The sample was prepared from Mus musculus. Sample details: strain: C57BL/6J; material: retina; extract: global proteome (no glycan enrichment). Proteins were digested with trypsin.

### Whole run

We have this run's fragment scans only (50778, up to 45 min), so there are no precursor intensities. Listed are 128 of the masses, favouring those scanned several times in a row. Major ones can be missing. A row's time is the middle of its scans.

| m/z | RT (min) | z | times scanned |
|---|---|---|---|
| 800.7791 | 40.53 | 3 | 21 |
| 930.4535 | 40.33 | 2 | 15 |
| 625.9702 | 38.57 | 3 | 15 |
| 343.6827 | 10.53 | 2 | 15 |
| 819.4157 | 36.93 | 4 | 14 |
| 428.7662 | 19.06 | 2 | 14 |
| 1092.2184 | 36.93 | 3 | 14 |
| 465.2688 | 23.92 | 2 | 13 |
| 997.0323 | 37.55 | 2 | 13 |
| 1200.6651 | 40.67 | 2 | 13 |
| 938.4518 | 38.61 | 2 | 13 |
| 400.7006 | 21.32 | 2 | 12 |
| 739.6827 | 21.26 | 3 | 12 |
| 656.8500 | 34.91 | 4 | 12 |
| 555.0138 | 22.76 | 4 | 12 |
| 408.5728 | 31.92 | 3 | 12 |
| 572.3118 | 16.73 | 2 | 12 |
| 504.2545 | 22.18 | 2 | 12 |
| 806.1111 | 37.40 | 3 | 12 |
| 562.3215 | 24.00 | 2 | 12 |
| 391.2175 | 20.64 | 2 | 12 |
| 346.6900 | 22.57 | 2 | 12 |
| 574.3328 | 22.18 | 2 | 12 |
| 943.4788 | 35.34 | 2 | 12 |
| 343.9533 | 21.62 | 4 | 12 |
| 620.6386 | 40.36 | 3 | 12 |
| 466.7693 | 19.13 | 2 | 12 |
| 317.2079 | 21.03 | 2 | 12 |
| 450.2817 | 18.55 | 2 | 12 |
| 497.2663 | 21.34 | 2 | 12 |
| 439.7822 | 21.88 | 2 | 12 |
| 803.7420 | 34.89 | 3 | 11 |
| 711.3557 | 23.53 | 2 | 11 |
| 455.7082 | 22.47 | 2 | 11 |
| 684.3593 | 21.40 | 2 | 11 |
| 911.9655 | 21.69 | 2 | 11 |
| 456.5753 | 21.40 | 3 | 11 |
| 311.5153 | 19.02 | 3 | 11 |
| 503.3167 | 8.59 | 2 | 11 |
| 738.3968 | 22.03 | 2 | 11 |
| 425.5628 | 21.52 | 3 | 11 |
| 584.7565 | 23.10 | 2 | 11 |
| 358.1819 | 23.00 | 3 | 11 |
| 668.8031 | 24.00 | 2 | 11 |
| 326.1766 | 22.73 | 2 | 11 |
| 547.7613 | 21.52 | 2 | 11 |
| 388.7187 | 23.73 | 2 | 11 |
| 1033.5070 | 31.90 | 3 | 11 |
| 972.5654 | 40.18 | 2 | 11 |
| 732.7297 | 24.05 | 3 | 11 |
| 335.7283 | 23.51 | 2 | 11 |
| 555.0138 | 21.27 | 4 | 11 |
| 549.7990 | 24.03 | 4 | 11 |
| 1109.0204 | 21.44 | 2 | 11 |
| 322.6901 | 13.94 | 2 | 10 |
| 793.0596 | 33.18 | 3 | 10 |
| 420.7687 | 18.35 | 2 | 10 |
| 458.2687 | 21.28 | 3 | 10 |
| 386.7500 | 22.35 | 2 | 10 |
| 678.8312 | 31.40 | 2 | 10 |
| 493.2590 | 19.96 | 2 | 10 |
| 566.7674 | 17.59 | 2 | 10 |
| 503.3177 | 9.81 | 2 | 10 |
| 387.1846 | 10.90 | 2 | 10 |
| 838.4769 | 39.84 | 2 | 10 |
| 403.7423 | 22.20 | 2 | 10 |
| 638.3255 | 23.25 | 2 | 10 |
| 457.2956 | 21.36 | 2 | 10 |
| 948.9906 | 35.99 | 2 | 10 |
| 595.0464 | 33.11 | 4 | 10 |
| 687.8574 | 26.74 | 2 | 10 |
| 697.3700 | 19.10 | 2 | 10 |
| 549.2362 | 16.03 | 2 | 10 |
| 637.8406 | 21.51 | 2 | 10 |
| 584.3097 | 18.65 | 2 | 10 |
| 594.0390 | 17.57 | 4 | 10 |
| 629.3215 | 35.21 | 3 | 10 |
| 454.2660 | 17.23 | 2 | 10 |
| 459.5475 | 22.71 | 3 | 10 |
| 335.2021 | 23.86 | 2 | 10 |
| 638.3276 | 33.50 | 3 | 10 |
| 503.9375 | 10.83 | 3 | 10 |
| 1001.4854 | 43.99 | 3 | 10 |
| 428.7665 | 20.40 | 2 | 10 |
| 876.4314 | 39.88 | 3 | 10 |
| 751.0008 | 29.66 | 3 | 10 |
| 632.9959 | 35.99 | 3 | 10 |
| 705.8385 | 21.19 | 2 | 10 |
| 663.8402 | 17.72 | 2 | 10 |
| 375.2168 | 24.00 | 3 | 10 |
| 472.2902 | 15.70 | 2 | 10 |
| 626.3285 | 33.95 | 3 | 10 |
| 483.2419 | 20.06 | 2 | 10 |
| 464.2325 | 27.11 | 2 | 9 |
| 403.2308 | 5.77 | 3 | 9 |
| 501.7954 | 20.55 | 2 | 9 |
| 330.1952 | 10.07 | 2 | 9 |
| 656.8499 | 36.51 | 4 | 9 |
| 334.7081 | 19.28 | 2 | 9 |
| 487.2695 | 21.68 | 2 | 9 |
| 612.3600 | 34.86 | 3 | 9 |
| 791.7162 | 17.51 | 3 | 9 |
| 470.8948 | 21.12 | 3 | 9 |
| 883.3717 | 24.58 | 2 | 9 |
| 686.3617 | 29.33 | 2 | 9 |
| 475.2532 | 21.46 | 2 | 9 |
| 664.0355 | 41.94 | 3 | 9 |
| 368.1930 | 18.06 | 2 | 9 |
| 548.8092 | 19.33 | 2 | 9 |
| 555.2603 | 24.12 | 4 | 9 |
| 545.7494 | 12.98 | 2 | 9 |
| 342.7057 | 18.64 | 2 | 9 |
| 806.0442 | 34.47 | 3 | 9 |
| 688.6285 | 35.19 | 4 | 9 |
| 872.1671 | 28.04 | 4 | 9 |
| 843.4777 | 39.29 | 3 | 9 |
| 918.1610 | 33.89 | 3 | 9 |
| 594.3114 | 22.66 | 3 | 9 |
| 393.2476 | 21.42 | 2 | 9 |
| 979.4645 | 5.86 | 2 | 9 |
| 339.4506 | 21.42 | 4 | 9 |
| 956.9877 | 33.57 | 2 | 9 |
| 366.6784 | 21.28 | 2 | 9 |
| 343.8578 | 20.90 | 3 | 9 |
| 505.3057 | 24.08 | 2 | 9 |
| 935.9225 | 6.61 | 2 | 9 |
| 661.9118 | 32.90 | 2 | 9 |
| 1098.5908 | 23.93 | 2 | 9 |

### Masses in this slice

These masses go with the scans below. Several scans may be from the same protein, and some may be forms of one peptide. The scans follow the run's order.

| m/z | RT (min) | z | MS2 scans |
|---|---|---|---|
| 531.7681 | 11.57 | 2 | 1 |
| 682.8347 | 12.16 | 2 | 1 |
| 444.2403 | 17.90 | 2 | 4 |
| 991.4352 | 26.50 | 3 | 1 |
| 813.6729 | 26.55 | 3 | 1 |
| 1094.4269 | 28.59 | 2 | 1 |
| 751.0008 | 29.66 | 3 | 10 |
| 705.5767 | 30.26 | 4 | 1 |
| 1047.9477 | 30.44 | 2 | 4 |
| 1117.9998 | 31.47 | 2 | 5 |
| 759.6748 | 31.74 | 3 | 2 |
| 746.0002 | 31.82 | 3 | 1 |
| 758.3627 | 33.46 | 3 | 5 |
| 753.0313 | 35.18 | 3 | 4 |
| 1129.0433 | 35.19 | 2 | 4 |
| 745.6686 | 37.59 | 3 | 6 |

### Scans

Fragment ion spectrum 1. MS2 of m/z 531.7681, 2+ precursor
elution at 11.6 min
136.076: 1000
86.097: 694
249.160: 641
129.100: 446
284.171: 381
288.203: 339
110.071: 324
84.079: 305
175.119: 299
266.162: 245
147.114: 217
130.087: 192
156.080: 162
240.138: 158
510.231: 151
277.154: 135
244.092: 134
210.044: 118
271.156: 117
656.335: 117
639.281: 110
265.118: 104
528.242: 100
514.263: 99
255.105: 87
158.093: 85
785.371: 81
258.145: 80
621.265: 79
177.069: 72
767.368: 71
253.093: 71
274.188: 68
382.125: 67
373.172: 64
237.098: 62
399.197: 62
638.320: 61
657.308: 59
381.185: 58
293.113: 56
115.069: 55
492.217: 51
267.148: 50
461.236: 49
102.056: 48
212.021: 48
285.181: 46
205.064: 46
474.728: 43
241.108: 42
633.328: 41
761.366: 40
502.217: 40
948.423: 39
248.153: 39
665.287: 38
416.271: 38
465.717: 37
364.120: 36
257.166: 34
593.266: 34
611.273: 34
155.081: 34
Leading candidate: LYEKEDHK via the M+1 peak (99%)
From: Gamma-crystallin C (Crygc, Q61597)
Matched peaks:
mz,ion
84.079,K-NH3 immonium
86.097,L/I immonium
102.056,E immonium
110.071,H immonium
130.087,y1-NH3
136.076,Y immonium
147.114,y1
249.160,a2
253.093,internal DH
258.145,internal EK
265.118,internal YE-CO
266.162,y2-H2O
267.148,y2-NH3
277.154,b2
284.171,y2
293.113,internal YE
373.172,internal KED
381.185,y3-H2O
399.197,y3
465.717,y7-H2O++
474.728,y7++
502.217,internal EKED
510.231,y4-H2O
528.242,y4
638.320,y5-H2O
656.335,y5
767.368,y6-H2O
785.371,y6
948.423,y7

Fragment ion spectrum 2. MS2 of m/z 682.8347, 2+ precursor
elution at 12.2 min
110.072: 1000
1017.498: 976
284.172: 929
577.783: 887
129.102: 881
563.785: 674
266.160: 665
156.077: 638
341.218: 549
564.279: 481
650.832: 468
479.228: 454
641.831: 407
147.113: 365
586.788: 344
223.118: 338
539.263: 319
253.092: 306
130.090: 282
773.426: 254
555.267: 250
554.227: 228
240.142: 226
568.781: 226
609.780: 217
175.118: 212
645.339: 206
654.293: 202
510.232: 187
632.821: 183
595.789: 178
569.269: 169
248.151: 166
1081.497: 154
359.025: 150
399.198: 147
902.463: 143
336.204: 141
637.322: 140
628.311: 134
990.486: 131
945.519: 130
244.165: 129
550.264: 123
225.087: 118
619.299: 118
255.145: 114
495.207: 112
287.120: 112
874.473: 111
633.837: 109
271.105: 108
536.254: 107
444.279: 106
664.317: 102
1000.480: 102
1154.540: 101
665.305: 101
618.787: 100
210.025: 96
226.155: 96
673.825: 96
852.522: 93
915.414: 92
Leading candidate: M(ox)RLYEKEDHK (90%)
From: Gamma-crystallin C (Crygc, Q61597)
Matched peaks:
mz,ion
110.072,H immonium
129.102,y1-H2O
147.113,y1
266.160,y2-H2O
284.172,y2
287.120,b2-NH3
399.198,y3
510.232,y4-H2O
609.780,b9++
645.339,b5-CH4SO
650.832,p-CH4SO++
673.825,p-H2O++
773.426,b6-CH4SO
1017.498,b8-CH4SO
1081.497,b8

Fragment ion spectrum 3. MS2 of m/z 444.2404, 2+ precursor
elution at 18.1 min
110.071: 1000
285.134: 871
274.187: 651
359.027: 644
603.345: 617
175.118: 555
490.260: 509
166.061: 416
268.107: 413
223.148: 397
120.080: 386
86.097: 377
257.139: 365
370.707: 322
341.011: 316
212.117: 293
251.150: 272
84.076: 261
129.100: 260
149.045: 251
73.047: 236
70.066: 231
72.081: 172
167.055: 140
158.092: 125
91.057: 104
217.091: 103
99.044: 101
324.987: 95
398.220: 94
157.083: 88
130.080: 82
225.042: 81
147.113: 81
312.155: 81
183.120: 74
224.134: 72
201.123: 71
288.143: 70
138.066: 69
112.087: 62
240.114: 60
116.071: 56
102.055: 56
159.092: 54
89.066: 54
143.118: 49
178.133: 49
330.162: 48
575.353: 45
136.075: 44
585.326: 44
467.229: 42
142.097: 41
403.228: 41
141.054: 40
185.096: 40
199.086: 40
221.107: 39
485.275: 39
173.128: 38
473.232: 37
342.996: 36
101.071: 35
Leading candidate: FHLSEVR (99%)
From: Gamma-crystallin C (Crygc, Q61597)
Matched peaks:
mz,ion
72.081,V immonium
86.097,L/I immonium
102.055,E immonium
110.071,H immonium
112.087,R-NH3 immonium
120.080,F immonium
158.092,y1-NH3
173.128,internal LS-CO
175.118,y1
201.123,internal LS
251.150,internal HL
257.139,a2
274.187,y2
285.134,b2
370.707,y6++
398.220,b3
403.228,y3
473.232,y4-NH3
490.260,y4
603.345,y5

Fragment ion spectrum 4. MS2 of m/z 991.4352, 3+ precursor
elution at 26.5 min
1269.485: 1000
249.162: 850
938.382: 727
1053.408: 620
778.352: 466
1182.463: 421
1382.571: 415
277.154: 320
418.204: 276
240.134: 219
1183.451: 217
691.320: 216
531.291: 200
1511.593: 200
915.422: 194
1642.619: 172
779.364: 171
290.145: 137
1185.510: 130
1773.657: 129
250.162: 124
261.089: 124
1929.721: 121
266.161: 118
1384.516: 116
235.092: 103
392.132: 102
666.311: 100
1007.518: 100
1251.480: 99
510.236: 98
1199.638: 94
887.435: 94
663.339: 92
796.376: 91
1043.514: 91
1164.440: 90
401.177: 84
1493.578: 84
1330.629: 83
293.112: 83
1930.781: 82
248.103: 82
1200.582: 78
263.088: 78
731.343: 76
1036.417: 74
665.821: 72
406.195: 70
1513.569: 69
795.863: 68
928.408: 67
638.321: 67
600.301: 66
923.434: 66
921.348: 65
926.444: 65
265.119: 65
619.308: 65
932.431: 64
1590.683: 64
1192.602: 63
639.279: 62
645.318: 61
Leading candidate: LYEKEDHKGVMMELSEDC(cam)SC(cam)IQDR (99%)
From: Gamma-crystallin C (Crygc, Q61597)
Matched peaks:
mz,ion
235.092,internal MM-CO
249.162,a2
261.089,internal ME
263.088,internal MM
265.119,internal YE-CO
266.161,internal HK
277.154,b2
290.145,y2
293.112,internal YE
392.132,internal MME
401.177,y3-NH3
406.195,b3
418.204,y3
531.291,y4
600.301,b10++
645.318,b5-H2O
663.339,b5
665.821,b11++
691.320,y5
731.343,b12++
778.352,b6
795.863,b13++
915.422,b7
921.348,y7-NH3
938.382,y7
1043.514,b8
1053.408,y8
1164.440,y9-H2O
1182.463,y9
1251.480,y10-H2O
1269.485,y10
1330.629,b11
1382.571,y11
1493.578,y12-H2O
1511.593,y12
1642.619,y13
1773.657,y14

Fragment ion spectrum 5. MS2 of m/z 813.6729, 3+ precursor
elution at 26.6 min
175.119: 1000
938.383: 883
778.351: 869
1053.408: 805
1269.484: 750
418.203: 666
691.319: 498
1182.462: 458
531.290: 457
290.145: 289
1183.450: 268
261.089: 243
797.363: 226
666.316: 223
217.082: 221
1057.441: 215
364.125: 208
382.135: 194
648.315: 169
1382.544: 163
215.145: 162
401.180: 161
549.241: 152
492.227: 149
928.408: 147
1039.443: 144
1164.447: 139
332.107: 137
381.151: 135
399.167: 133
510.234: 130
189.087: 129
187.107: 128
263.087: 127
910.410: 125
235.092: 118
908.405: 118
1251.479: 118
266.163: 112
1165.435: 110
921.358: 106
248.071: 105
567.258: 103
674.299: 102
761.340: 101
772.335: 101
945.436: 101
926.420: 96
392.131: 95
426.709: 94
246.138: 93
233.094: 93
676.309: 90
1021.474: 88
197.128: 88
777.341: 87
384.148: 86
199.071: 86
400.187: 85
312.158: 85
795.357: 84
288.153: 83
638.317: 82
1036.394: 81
Compared with scan 4, the neutral mass is about 533.29 Da lighter. Shared peaks include scan 4's y2, y3, y4, y5, y7, y8, y9 and y10. Shifted by that mass: scan 4's b7 to 382.135 (b3 here), b8 to 510.234 (b4 here).
Leading candidate: EDHKGVMMELSEDC(cam)SC(cam)IQDR (99%)
From: Gamma-crystallin C (Crygc, Q61597)
Matched peaks:
mz,ion
175.119,y1
217.082,a2
233.094,internal ME-CO
235.092,internal MM-CO
248.071,internal C(cam)S
261.089,internal ME
263.087,internal MM
266.163,internal HK
290.145,y2
332.107,internal SED
364.125,b3-H2O
382.135,b3
392.131,internal MME
400.187,y3-H2O
401.180,y3-NH3
418.203,y3
492.227,b4-H2O
510.234,b4
531.290,y4
549.241,b5-H2O
567.258,b5
648.315,b6-H2O
666.316,b6
674.299,y5-NH3
691.319,y5
778.351,y6
797.363,b7
921.358,y7-NH3
928.408,b8
938.383,y7
1036.394,y8-NH3
1039.443,b9-H2O
1053.408,y8
1057.441,b9
1164.447,y9-H2O
1165.435,y9-NH3
1182.462,y9
1251.479,y10-H2O
1269.484,y10

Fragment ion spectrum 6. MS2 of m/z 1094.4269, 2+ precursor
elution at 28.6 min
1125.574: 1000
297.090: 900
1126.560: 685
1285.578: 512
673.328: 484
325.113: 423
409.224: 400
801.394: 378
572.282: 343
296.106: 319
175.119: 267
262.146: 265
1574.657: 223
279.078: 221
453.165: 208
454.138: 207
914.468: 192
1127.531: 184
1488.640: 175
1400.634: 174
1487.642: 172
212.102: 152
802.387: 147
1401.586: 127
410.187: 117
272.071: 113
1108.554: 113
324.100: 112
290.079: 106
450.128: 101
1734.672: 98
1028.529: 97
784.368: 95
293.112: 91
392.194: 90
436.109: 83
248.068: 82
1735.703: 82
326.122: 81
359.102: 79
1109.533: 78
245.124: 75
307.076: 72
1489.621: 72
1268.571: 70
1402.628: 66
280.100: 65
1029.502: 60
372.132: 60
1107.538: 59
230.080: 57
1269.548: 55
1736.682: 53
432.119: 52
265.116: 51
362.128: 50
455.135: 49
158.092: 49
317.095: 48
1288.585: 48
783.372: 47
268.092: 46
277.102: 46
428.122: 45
Leading candidate: C(cam)YEC(cam)SSDC(cam)PN(deam)LQTYFSR (55%)
From: Gamma-crystallin C (Crygc, Q61597) (or a close relative), if the peptide is right
Matched peaks:
mz,ion
158.092,y1-NH3
175.119,y1
245.124,y2-NH3
248.068,internal C(cam)S
262.146,y2
265.116,internal TY
272.071,internal EC(cam)-H2O
290.079,internal EC(cam)
293.112,internal YE
296.106,a2
324.100,b2
392.194,y3-NH3
409.224,y3
450.128,internal C(cam)SSD
572.282,y4
673.328,y5
783.372,y6-H2O
784.368,y6-NH3
801.394,y6
914.468,y7
1029.502,y8
1108.554,y9-H2O
1109.533,y9-NH3
1126.560,y9
1268.571,y10-H2O
1269.548,y10-NH3
1401.586,y11
1488.640,y12
1735.703,y14

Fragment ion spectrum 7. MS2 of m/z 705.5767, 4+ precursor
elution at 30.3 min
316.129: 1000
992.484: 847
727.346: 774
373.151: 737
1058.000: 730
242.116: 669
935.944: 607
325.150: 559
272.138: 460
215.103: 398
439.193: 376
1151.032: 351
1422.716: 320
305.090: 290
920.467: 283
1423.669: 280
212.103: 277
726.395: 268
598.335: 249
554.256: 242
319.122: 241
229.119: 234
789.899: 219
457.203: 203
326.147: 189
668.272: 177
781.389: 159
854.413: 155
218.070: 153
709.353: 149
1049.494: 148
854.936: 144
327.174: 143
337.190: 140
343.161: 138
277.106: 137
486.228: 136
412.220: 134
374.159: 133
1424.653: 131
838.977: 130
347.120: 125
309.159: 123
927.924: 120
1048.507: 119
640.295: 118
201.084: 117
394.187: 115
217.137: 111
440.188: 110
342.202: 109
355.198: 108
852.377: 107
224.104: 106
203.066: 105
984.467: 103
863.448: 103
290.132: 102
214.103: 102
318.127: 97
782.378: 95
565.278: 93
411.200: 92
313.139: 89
Leading candidate: VDSGC(cam)WMLYERPNYQGHQYFLR (99%)
From: Gamma-crystallin C (Crygc, Q61597) (or a close relative)
Matched peaks:
mz,ion
215.103,b2
305.090,internal SGC(cam)
439.193,internal QYF
598.335,y4
709.353,y5-NH3
726.395,y5
781.389,y12-NH3++
789.899,y12++
854.413,y13++
863.448,y6
920.467,y7
935.944,y14++
992.484,y15++
1048.507,y8
1049.494,y16-NH3++
1058.000,y16++
1151.032,y17++
1422.716,y11

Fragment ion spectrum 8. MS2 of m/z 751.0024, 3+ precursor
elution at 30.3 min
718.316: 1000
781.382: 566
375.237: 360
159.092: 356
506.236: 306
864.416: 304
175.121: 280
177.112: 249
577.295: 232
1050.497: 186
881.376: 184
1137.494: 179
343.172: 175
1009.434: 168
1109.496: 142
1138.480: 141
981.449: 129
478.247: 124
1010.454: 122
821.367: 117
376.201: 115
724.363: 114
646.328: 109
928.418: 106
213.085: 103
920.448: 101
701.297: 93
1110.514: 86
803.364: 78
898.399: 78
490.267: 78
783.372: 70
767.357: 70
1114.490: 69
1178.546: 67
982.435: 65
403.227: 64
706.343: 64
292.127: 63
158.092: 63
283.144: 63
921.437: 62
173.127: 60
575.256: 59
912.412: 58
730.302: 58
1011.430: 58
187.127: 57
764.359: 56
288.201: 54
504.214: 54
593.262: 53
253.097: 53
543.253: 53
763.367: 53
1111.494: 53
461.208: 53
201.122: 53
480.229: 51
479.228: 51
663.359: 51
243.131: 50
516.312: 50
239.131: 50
Leading candidate: RGEYPDYQQWM(ox)GFSDSIR (99%)
From: Gamma-crystallin C (Crygc, Q61597) (or a close relative)
Matched peaks:
mz,ion
158.092,y1-NH3
159.092,W immonium
173.127,internal SI-CO
175.121,y1
201.122,internal SI
213.085,internal PD
288.201,y2
292.127,internal YQ
343.172,b3
375.237,y3
490.267,y4
506.236,b4
577.295,y5
701.297,b6-NH3
706.343,y6-H2O
718.316,b6
724.363,y6
763.367,y7-H2O
764.359,y7-NH3
781.382,y7
864.416,y8-CH4SO
881.376,b7
928.418,y8
1009.434,b8
1050.497,y9-CH4SO
1109.496,a9
1114.490,y9
1137.494,b9

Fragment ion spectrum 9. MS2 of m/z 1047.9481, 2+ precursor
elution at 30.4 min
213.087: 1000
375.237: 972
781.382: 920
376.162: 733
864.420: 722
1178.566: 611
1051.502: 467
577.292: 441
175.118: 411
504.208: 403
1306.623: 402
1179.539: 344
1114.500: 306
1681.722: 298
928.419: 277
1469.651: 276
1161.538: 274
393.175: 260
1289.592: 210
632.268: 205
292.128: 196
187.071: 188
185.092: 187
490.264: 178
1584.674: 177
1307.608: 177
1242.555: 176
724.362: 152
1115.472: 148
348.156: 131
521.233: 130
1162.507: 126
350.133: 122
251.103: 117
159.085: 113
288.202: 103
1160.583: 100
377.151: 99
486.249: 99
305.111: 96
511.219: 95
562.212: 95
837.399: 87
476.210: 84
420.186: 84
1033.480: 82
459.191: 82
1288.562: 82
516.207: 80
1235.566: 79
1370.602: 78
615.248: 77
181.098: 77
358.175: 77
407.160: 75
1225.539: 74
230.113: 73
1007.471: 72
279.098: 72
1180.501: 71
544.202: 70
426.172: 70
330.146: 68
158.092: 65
Against scan 8, this peptide measures about 156.10 Da lighter. The peaks in common include scan 8's y2, y3, y4, y5, y6, y7, y8 and y9. Moved by the same mass: that scan's b3 to 187.071 (b2 here), b4 to 350.133 (b3 here), b6 to 562.212 (b5 here).
Leading candidate: GEYPDYQQWM(ox)GFSDSIR (99%)
From: Gamma-crystallin C (Crygc, Q61597) (or a close relative)
Matched peaks:
mz,ion
158.092,y1-NH3
175.118,y1
187.071,b2
288.202,y2
292.128,internal GFS
350.133,b3
375.237,y3
420.186,internal YQQ
490.264,y4
504.208,internal PDYQ
544.202,b5-H2O
562.212,b5
577.292,y5
632.268,internal PDYQQ
724.362,y6
781.382,y7
864.420,y8-CH4SO
928.419,y8
1114.500,y9
1225.539,y10-NH3
1242.555,y10
1306.623,y11-CH4SO
1370.602,y11

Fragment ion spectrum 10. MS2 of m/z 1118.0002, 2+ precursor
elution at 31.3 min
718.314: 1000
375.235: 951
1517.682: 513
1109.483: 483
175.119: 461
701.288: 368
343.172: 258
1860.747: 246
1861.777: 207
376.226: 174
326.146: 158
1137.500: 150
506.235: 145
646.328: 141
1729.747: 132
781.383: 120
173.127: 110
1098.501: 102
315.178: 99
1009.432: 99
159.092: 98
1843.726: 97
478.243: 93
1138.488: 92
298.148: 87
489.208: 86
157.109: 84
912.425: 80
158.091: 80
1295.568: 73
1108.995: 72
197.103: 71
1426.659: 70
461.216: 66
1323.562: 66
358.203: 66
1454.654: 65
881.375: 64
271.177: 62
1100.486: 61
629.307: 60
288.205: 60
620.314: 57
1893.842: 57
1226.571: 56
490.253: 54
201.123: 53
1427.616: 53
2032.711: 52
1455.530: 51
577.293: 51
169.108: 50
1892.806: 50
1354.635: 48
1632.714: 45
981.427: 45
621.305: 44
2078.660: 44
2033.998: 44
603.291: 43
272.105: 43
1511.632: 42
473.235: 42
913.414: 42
Compared with scan 8, the neutral mass is about 16.00 Da lighter. Recurring here: scan 8's b7, b8, b9, y1, y2, y3, y5 and y7. Moved by the same mass: scan 8's y8 to 912.425, y9 to 1098.501.
Leading candidate: RGEYPDYQQWMGFSDSIR (99%)
From: Gamma-crystallin C (Crygc, Q61597) (or a close relative)
Matched peaks:
mz,ion
157.109,y1-H2O
158.091,y1-NH3
159.092,W immonium
173.127,internal SI-CO
175.119,y1
197.103,b2-NH3
201.123,internal SI
271.177,y2-NH3
288.205,y2
315.178,a3
326.146,b3-NH3
343.172,b3
358.203,y3-NH3
375.235,y3
473.235,y4-NH3
478.243,a4
489.208,b4-NH3
490.253,y4
506.235,b4
577.293,y5
603.291,b5
701.288,b6-NH3
718.314,b6
781.383,y7
881.375,b7
912.425,y8
1009.432,b8
1098.501,y9
1108.995,p-H2O++
1109.483,p-NH3++
1137.500,b9
1226.571,y10
1323.562,b10
1354.635,y11
1511.632,b12
1517.682,y12
1632.714,y13
1729.747,y14
1843.726,b15-NH3
1860.747,b15
1892.806,y15

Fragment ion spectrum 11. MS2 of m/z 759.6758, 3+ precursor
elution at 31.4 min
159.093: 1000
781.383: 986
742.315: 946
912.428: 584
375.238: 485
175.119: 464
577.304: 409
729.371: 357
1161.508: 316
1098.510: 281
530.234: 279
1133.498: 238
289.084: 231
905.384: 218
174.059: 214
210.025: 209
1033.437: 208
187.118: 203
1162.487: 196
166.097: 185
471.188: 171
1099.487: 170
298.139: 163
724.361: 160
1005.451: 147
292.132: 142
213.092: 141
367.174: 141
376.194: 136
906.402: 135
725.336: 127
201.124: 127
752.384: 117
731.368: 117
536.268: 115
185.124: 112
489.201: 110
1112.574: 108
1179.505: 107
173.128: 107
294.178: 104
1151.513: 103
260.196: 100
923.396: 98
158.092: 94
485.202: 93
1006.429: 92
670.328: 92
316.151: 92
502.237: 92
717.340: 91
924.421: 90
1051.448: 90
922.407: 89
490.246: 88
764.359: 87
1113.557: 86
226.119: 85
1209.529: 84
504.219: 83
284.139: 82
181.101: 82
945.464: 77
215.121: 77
Compared with scan 10, this peptide measures about 42.02 Da heavier. Shared peaks include scan 10's y1, y3, y5, y7, y8 and y9. Shifted by that mass: scan 10's b7 to 923.396, b8 to 1051.448, b9 to 1179.505.
Leading candidate: (ac)-RGEYPDYQQWMGFSDSIR (85%)
From: Gamma-crystallin C (Crygc, Q61597) (or a close relative)
Matched peaks:
mz,ion
158.092,y1-NH3
159.093,W immonium
173.128,internal SI-CO
175.119,y1
201.124,internal SI
292.132,internal YQ
298.139,internal DSI-H2O
316.151,internal DSI
367.174,b3-H2O
375.238,y3
530.234,b4-H2O
577.304,y5
724.361,y6
742.315,b6-H2O
764.359,y7-NH3
781.383,y7
905.384,b7-H2O
912.428,y8
923.396,b7
1033.437,b8-H2O
1051.448,b8
1098.510,y9
1151.513,a9
1161.508,b9-H2O
1162.487,b9-NH3
1179.505,b9
1209.529,y10-NH3

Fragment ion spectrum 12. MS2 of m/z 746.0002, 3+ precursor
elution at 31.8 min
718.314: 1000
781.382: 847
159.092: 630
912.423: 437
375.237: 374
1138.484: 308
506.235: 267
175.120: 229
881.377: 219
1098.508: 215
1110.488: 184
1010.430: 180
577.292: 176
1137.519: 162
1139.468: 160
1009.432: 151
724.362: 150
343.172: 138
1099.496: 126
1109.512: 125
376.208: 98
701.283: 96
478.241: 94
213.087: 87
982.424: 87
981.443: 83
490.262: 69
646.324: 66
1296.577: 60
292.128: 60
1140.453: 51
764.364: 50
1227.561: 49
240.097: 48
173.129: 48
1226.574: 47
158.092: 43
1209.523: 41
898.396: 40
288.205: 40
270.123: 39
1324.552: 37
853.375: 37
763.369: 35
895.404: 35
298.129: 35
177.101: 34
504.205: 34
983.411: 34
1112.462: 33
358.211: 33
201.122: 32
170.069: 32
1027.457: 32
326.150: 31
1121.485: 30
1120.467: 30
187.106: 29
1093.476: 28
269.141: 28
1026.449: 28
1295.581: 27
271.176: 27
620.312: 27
Relative to scan 10, this peptide measures about 0.99 Da heavier. Recurring here: that scan's y1, y2, y3, y4, y5, y7, y8 and y9. Moved by the same mass: scan 10's b9 to 1138.484, b10 to 1324.552.
Leading candidate: RGEYPDYQQ(deam)WMGFSDSIR (55%); else RGEYPDYQ(deam)QWMGFSDSIR (40%)
The fragments leave the site open.
From: Gamma-crystallin C (Crygc, Q61597) (or a close relative)
Matched peaks (best match):
mz,ion
158.092,y1-NH3
159.092,W immonium
173.129,internal SI-CO
175.120,y1
201.122,internal SI
213.087,internal PD
271.176,y2-NH3
288.205,y2
292.128,internal YQ
343.172,b3
358.211,y3-NH3
375.237,y3
478.241,a4
490.262,y4
504.205,internal PDYQ
506.235,b4
577.292,y5
701.283,b6-NH3
718.314,b6
724.362,y6
763.369,y7-H2O
764.364,y7-NH3
781.382,y7
881.377,b7
895.404,y8-NH3
912.423,y8
981.443,a8
1009.432,b8
1010.430,b8 isotope
1098.508,y9
1110.488,a9
1120.467,b9-H2O
1138.484,b9
1209.523,y10-H2O
1324.552,b10

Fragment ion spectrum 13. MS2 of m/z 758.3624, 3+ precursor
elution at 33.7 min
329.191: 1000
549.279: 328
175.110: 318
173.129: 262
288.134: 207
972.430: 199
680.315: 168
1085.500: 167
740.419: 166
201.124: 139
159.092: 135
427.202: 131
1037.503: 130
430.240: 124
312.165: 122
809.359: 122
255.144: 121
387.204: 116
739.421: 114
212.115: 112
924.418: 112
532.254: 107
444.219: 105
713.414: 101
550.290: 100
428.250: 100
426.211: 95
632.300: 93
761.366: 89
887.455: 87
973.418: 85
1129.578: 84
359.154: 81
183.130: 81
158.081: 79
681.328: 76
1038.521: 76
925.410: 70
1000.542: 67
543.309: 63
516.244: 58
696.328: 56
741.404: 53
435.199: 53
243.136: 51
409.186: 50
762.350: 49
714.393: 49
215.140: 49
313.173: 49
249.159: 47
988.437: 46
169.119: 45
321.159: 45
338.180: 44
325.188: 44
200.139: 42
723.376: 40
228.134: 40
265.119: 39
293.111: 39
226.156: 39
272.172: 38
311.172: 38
Leading candidate: SLQVLEGC(cam)W(ox)VLYEMPNYR (90%)
From: Gamma-crystallin C (Crygc, Q61597)
Matched peaks:
mz,ion
159.092,W immonium
173.129,a2
201.124,b2
311.172,b3-H2O
321.159,y2-NH3
338.180,y2
428.250,b4
435.199,y3-NH3
532.254,y4-NH3
549.279,y4
680.315,y5
809.359,y6
972.430,y7
1085.500,y8

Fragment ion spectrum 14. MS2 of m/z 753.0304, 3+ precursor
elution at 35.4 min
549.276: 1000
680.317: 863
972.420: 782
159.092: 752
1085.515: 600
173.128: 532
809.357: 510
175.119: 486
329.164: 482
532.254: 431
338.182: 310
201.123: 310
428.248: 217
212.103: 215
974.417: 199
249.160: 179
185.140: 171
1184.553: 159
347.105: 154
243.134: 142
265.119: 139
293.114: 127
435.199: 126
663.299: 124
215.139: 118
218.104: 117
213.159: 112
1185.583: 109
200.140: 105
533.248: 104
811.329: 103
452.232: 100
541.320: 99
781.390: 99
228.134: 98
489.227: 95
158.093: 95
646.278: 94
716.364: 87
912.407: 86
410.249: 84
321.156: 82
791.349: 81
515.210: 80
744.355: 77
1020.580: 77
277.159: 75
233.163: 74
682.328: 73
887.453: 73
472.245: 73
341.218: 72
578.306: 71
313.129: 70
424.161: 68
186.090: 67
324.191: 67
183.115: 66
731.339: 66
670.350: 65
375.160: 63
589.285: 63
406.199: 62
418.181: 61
Against scan 13, this peptide measures about 16.00 Da lighter. Recurring here: scan 13's b2, b4, y2, y4, y5, y6, y7 and y8.
Leading candidate: SLQVLEGC(cam)WVLYEMPNYR (99%)
From: Gamma-crystallin C (Crygc, Q61597)
Matched peaks:
mz,ion
158.093,y1-NH3
159.092,W immonium
173.128,a2
175.119,y1
183.115,b2-H2O
200.140,internal QV-CO
201.123,b2
212.103,internal PN
213.159,internal VL
215.139,internal LE-CO
218.104,y3-NH3++
228.134,internal QV
243.134,internal LE
265.119,internal YE-CO
293.114,internal YE
321.156,y2-NH3
338.182,y2
341.218,internal LQV
406.199,internal LYE
428.248,b4
435.199,y3-NH3
452.232,y3
532.254,y4-NH3
549.276,y4
663.299,y5-NH3
680.317,y5
791.349,y6-H2O
809.357,y6
972.420,y7
1085.515,y8

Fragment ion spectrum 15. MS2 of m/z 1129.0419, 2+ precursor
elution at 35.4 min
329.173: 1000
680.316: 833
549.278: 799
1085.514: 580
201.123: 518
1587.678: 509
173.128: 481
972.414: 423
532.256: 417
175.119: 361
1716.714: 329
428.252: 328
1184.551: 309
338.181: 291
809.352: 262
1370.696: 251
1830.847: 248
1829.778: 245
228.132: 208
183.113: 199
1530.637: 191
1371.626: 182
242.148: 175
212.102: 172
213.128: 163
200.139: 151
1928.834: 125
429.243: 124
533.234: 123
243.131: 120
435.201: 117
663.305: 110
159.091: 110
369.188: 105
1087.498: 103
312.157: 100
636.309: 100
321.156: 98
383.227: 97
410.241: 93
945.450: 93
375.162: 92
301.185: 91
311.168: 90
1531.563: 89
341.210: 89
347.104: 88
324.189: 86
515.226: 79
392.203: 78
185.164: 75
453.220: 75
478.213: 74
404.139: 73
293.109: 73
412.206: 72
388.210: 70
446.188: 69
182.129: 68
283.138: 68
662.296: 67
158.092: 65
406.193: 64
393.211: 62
The same neutral mass as scan 14, at another charge and at about the same time. Shared peaks include scan 14's b4, y1, y2, y4, y5, y6, y7 and y8.
Leading candidate: SLQVLEGC(cam)WVLYEMPNYR (99%)
From: Gamma-crystallin C (Crygc, Q61597)
Matched peaks:
mz,ion
158.092,y1-NH3
159.091,W immonium
173.128,a2
175.119,y1
183.113,b2-H2O
200.139,internal QV-CO
201.123,b2
212.102,internal PN
228.132,internal QV
242.148,internal LQ
243.131,internal LE
301.185,a3
311.168,b3-H2O
312.157,b3-NH3
321.156,y2-NH3
338.181,y2
347.104,internal EGC(cam)
404.139,internal GC(cam)W
406.193,internal LYE
410.241,b4-H2O
428.252,b4
435.201,y3-NH3
532.256,y4-NH3
549.278,y4
663.305,y5-NH3
680.316,y5
809.352,y6
972.414,y7
1085.514,y8
1587.678,y12

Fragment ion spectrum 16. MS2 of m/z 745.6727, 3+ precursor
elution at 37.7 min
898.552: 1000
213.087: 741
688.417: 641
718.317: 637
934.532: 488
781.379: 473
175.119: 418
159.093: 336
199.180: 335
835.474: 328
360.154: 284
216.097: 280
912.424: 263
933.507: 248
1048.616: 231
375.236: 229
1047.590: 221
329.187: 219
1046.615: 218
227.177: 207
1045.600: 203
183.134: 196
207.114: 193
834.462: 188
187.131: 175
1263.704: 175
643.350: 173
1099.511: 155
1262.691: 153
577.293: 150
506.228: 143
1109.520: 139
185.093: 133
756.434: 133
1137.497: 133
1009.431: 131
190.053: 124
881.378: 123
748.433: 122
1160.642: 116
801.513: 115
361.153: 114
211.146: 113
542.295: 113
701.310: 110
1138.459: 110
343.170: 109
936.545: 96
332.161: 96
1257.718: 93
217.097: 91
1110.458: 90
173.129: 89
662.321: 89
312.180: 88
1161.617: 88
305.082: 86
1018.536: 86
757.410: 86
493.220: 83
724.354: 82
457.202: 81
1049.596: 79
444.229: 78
The same neutral mass as scan 10, at another charge, but 6 min later. Shared peaks include scan 10's b7, b8, b9, y1, y3, y5, y7 and y8.
Leading candidate: RGEYPDYQQWMGFSDSIR (99%)
From: Gamma-crystallin C (Crygc, Q61597) (or a close relative)
Matched peaks:
mz,ion
159.093,W immonium
175.119,y1
343.170,b3
375.236,y3
506.228,b4
577.293,y5
718.317,b6
724.354,y6
781.379,y7
881.378,b7
912.424,y8
1009.431,b8
1137.497,b9
Likely co-fragmented peptide: SFPDFPIPGVLFR, 2+, precursor 746.40. Ions: b3 332.161, y6 688.417, y8 898.552, y10 1160.642

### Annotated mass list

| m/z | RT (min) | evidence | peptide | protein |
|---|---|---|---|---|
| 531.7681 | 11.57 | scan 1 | LYEKEDHK via the M+1 peak | Crygc |
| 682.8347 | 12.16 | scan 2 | M(ox)RLYEKEDHK | Crygc |
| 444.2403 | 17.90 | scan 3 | FHLSEVR | Crygc |
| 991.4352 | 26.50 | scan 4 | LYEKEDHKGVMMELSEDC(cam)SC(cam)IQDR | Crygc |
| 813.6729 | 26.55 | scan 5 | EDHKGVMMELSEDC(cam)SC(cam)IQDR | Crygc |
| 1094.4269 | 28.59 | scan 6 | C(cam)YEC(cam)SSDC(cam)PN(deam)LQTYFSR (uncertain) | Crygc (or a close relative), if the peptide is right |
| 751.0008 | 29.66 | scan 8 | RGEYPDYQQWM(ox)GFSDSIR | Crygc (or a close relative) |
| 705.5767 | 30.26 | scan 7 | VDSGC(cam)WMLYERPNYQGHQYFLR | Crygc (or a close relative) |
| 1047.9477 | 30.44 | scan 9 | GEYPDYQQWM(ox)GFSDSIR | Crygc (or a close relative) |
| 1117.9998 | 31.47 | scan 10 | RGEYPDYQQWMGFSDSIR | Crygc (or a close relative) |
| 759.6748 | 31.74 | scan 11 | (ac)-RGEYPDYQQWMGFSDSIR | Crygc (or a close relative) |
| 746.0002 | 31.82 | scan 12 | RGEYPDYQQ(deam)WMGFSDSIR (site uncertain) | Crygc (or a close relative) |
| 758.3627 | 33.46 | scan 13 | SLQVLEGC(cam)W(ox)VLYEMPNYR | Crygc |
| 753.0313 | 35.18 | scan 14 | SLQVLEGC(cam)WVLYEMPNYR | Crygc |
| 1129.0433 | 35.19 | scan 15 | SLQVLEGC(cam)WVLYEMPNYR | Crygc |
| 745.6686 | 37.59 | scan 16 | RGEYPDYQQWMGFSDSIR | Crygc (or a close relative) |

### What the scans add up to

- Scans 1, 2, 3, 4, 5, 7, 8, 9, 10, 11, 12, 13, 14, 15 and 16: 9 peptides of Gamma-crystallin C (Crygc, Q61597). These scans cover residues 38-77 and 90-140 of its 174 residues. 3 of the peptides could also come from a close relative. Scan 6 may belong here too.